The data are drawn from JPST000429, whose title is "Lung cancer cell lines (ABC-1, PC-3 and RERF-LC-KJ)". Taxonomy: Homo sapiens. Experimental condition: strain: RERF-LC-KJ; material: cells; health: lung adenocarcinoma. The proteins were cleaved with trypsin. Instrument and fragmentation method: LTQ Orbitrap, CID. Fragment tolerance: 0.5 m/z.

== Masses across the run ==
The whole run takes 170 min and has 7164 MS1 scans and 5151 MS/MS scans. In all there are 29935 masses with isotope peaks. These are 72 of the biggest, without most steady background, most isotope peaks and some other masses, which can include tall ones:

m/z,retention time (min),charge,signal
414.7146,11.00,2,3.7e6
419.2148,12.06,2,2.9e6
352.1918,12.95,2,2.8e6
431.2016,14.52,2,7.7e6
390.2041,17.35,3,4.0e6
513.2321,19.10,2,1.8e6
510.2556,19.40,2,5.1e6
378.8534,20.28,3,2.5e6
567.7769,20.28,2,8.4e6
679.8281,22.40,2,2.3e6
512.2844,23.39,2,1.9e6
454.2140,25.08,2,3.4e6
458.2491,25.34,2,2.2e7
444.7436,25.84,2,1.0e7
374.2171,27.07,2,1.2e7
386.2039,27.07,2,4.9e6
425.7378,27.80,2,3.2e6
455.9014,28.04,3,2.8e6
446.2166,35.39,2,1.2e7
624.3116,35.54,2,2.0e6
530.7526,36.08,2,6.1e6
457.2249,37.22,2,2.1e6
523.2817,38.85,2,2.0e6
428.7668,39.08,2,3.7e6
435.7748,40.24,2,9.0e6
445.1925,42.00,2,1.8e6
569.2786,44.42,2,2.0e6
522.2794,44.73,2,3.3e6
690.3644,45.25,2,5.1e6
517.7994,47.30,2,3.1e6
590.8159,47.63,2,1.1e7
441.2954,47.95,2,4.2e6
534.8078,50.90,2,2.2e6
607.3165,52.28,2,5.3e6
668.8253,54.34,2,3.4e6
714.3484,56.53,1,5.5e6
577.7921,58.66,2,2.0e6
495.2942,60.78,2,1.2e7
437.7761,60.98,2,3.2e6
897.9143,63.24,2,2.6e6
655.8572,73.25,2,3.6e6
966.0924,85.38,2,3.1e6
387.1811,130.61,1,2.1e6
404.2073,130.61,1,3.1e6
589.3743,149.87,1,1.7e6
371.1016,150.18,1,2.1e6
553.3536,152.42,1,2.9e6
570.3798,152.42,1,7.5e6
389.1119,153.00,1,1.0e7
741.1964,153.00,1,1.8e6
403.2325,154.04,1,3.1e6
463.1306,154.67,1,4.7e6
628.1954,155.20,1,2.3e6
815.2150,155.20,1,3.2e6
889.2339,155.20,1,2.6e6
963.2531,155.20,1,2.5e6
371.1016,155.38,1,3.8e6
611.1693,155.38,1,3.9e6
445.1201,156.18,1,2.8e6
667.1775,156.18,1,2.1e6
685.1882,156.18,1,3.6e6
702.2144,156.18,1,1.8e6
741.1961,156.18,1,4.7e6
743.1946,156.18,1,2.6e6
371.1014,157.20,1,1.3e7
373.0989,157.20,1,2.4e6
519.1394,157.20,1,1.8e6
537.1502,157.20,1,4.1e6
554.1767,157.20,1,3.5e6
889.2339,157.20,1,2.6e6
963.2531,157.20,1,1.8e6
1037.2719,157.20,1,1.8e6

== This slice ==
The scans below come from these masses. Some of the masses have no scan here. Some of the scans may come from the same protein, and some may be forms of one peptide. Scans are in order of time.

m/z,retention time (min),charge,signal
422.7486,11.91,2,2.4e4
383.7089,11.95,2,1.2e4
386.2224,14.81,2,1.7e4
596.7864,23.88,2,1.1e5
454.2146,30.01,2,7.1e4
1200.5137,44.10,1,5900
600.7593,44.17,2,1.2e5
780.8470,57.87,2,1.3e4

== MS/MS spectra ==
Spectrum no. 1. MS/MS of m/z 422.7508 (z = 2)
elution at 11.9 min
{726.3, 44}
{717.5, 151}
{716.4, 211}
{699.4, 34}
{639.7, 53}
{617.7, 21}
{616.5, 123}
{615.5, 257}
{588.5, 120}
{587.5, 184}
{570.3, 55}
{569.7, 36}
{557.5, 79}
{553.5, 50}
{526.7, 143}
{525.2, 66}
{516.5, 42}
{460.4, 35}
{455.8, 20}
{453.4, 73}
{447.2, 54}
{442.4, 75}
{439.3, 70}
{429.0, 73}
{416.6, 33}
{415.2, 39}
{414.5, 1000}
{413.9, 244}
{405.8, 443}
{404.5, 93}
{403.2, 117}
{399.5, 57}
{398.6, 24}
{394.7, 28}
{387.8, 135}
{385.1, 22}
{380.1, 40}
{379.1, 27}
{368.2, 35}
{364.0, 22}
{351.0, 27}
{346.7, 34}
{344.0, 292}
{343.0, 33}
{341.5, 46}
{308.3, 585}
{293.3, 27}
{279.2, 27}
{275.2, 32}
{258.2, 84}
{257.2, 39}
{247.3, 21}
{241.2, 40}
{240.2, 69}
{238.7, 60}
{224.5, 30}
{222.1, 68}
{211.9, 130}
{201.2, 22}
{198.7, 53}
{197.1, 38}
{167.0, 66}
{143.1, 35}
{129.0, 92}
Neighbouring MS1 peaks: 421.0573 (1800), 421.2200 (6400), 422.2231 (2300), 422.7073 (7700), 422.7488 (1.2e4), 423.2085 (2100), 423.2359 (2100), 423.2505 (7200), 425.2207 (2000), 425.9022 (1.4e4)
Candidate: KEALQQK
Probability: 90%
Also possible: KELQAAGK (confidence 5%)
More than one sequence is compatible with the scan.
From: U6 snRNA-associated Sm-like protein LSm2 (LSM2, Q9Y333)
Assignments for the leading candidate:
- 413.9: p-H2O^2
- 716.4: y6
- 587.5: y5
- 403.2: y3
- 258.2: b2
- 442.4: b4
- 240.2: b2-H2O
- 257.2: y2-H2O
- 699.4: y6-NH3
- 275.2: y2

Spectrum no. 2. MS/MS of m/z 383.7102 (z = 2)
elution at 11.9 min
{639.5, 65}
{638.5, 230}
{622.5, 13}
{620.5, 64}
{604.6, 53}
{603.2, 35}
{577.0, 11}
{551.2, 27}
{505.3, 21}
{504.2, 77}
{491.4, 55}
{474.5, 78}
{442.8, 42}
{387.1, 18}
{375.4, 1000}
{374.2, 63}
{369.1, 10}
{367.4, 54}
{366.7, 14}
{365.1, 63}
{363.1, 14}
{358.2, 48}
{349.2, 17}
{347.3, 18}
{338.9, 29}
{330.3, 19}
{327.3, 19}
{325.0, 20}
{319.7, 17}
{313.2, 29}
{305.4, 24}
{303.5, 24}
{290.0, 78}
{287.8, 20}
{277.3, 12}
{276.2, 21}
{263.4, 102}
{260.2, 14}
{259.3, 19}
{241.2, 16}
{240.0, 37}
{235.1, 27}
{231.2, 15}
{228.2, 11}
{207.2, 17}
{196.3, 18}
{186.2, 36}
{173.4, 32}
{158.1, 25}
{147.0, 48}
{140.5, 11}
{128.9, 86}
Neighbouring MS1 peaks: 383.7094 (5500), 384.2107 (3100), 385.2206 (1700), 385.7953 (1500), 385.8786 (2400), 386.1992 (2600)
Candidate: QFSGSLK
Probability: 75%
Also possible: another sequence or form (confidence 25%)
Assignments:
- 638.5: y6
- 639.5: y6 13C
- 491.4: y5
- 276.2: b2

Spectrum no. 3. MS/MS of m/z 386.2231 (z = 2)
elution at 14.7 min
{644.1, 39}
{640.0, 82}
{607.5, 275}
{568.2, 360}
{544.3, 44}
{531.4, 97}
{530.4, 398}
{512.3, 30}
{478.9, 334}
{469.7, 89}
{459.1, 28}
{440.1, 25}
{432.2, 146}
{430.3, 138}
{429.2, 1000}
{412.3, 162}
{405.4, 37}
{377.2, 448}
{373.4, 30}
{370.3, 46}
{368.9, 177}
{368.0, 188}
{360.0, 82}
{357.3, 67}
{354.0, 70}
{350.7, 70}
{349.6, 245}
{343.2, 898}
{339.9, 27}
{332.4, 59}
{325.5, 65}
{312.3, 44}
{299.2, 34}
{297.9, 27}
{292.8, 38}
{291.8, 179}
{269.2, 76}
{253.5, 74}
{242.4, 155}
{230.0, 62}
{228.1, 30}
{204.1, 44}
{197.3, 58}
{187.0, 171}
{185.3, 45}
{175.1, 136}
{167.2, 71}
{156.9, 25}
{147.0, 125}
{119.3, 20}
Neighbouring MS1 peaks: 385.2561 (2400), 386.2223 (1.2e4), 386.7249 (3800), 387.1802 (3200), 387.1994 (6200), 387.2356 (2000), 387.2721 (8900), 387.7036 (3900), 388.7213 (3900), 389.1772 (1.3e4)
Candidate: LQTPQGK
Probability: 95%
From: Disintegrin and metalloproteinase domain-containing protein 19 (ADAM19, Q9H013)
Assignments:
- 429.2: y4
- 343.2: b3
- 377.2: p-H2O^2
- 530.4: y5
- 568.2: b5
- 412.3: y4-NH3 or a4
- 430.3: y4 13C
- 147.0: y1
- 531.4: y5 13C
- 204.1: y2
- 512.3: y5-H2O

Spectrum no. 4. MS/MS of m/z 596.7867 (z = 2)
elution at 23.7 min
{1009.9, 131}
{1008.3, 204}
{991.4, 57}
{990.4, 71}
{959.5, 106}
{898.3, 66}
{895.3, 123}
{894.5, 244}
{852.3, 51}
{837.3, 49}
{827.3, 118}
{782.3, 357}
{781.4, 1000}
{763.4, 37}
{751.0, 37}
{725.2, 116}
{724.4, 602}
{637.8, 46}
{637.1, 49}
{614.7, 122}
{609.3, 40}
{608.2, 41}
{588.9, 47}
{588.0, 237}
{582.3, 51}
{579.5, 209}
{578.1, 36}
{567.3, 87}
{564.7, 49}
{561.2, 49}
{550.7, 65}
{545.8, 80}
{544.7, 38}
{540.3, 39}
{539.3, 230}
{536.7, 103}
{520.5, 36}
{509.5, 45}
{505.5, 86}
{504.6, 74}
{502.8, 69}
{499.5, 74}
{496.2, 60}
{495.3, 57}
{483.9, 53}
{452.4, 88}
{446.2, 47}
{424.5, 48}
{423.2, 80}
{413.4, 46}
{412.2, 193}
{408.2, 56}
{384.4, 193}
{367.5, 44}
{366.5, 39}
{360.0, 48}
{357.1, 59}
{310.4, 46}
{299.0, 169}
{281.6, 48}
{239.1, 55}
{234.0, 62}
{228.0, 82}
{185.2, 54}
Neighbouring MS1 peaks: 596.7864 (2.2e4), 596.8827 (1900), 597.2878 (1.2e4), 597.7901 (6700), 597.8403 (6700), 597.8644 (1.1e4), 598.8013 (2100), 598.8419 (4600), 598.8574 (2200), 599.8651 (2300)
Candidate: IANLGSC[+71.0371]NDSK
Probability: 90%
From: Protein S100-A14 (S100A14, Q9HCY8)
Assignments:
- 781.4: y7
- 724.4: y6
- 782.3: y7 13C
- 894.5: y8
- 588.0: p-H2O^2
- 539.3: b6-NH3
- 384.4: a4
- 725.2: y6 13C
- 959.5: b9
- 990.4: y9-H2O
- 185.2: b2
- 446.2: y4-NH3
- 540.3: b6-NH3 13C
- 763.4: y7-H2O

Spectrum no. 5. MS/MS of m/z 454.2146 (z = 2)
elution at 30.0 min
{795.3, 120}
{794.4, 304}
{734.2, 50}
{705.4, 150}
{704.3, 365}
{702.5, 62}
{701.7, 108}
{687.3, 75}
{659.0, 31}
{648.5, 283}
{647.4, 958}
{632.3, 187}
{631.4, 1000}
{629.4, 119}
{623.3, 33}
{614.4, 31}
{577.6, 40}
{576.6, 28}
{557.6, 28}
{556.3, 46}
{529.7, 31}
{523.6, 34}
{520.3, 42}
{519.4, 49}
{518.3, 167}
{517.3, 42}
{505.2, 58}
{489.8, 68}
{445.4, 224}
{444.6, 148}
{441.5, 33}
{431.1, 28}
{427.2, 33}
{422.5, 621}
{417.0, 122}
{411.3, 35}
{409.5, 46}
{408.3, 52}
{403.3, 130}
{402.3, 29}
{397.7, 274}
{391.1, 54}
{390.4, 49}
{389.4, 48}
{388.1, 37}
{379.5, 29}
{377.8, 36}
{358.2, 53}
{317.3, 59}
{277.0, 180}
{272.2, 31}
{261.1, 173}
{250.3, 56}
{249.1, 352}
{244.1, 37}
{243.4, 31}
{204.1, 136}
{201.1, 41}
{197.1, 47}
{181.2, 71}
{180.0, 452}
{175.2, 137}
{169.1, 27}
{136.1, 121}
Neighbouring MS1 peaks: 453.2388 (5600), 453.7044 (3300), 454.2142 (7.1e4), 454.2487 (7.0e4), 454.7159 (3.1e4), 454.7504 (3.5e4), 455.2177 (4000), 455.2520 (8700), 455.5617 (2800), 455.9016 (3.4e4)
Candidate: [Acetyl]-M[Oxidation]AEEKGGK
Probability: 80%
Also possible: LM[Oxidation]EDLDR (confidence 10%)
More than one sequence is compatible with the scan.
From: Cilia- and flagella-associated protein 58 (CFAP58, Q5T655), if the peptide is right
Assignments for the leading candidate:
- 647.4: y6
- 704.3: b6
- 648.5: y6 13C
- 445.4: p-H2O^2
- 261.1: b2 or y3
- 518.3: y5
- 705.4: b6 13C
- 204.1: y2
- 629.4: y6-H2O or b5-H2O
- 687.3: b6-NH3
- 390.4: b3
- 519.4: y5 13C
- 389.4: y4

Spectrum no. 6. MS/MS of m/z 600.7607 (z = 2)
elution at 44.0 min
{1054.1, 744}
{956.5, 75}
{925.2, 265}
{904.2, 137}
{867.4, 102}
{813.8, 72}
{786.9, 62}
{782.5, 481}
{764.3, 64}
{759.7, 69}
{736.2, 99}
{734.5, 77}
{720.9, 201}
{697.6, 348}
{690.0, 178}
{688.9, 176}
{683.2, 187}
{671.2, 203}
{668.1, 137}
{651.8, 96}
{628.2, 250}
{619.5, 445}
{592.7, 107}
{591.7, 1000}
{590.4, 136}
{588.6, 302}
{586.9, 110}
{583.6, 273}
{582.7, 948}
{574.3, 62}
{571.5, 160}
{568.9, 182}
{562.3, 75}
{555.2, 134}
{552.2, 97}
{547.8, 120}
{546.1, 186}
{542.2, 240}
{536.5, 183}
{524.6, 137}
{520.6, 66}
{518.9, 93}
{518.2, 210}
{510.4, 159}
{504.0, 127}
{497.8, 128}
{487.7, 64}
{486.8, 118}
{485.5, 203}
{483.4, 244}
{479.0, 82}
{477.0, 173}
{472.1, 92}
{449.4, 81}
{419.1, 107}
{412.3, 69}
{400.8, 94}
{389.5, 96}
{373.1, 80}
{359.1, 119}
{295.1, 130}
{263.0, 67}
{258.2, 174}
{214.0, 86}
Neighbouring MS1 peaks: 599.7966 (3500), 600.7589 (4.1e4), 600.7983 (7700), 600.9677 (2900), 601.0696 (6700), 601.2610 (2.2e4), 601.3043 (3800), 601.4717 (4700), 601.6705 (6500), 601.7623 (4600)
Candidate: [+42.0106]-SDC[+71.0371]YTELEK
Probability: 90%
From: Protein S100-A16 (S100A16, Q96FQ6)
Assignments:
- 591.7: p-H2O^2
- 1054.1: b8
- 782.5: y6
- 619.5: y5
- 925.2: b7
- 518.2: y4
- 683.2: b5
- 536.5: y8^2
- 419.1: b3
- 956.5: y7
- 764.3: y6-H2O

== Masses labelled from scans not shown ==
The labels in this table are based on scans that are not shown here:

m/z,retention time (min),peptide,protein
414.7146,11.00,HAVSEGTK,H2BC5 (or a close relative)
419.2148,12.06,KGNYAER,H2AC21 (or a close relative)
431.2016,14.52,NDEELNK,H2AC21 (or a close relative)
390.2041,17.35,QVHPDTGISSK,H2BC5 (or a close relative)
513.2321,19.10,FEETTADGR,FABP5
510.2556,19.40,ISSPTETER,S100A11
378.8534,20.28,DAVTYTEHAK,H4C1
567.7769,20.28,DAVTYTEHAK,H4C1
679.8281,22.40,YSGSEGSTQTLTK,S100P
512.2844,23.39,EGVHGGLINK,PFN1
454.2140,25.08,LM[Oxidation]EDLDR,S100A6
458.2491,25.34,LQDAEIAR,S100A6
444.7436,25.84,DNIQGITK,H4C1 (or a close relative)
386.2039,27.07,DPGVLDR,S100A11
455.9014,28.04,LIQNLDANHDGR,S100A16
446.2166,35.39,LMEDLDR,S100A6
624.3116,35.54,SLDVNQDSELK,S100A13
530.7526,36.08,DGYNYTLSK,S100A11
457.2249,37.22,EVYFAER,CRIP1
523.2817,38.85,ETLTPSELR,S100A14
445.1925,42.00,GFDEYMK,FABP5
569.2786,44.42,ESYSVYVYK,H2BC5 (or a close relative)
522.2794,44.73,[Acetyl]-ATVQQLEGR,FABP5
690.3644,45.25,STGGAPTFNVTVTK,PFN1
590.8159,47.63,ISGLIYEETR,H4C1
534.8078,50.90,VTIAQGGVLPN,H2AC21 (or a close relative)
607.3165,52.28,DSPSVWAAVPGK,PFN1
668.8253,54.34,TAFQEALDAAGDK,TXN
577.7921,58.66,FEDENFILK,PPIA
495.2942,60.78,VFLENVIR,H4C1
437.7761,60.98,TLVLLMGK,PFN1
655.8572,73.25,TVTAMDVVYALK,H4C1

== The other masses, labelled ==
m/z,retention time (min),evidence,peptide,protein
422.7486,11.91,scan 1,KEALQQK,LSM2
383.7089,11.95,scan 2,QFSGSLK (uncertain),-
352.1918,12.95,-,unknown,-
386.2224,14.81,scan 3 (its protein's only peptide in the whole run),LQTPQGK,ADAM19 (rests on one peptide)
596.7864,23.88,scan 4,IANLGSC[+71.0371]NDSK,S100A14
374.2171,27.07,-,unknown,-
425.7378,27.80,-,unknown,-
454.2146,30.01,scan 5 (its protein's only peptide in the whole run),[Acetyl]-M[Oxidation]AEEKGGK (uncertain),"CFAP58, if the peptide is right (rests on one peptide)"
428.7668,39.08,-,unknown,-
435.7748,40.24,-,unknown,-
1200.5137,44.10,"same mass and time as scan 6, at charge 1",[+42.0106]-SDC[+71.0371]YTELEK,S100A16
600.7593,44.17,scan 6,[+42.0106]-SDC[+71.0371]YTELEK,S100A16
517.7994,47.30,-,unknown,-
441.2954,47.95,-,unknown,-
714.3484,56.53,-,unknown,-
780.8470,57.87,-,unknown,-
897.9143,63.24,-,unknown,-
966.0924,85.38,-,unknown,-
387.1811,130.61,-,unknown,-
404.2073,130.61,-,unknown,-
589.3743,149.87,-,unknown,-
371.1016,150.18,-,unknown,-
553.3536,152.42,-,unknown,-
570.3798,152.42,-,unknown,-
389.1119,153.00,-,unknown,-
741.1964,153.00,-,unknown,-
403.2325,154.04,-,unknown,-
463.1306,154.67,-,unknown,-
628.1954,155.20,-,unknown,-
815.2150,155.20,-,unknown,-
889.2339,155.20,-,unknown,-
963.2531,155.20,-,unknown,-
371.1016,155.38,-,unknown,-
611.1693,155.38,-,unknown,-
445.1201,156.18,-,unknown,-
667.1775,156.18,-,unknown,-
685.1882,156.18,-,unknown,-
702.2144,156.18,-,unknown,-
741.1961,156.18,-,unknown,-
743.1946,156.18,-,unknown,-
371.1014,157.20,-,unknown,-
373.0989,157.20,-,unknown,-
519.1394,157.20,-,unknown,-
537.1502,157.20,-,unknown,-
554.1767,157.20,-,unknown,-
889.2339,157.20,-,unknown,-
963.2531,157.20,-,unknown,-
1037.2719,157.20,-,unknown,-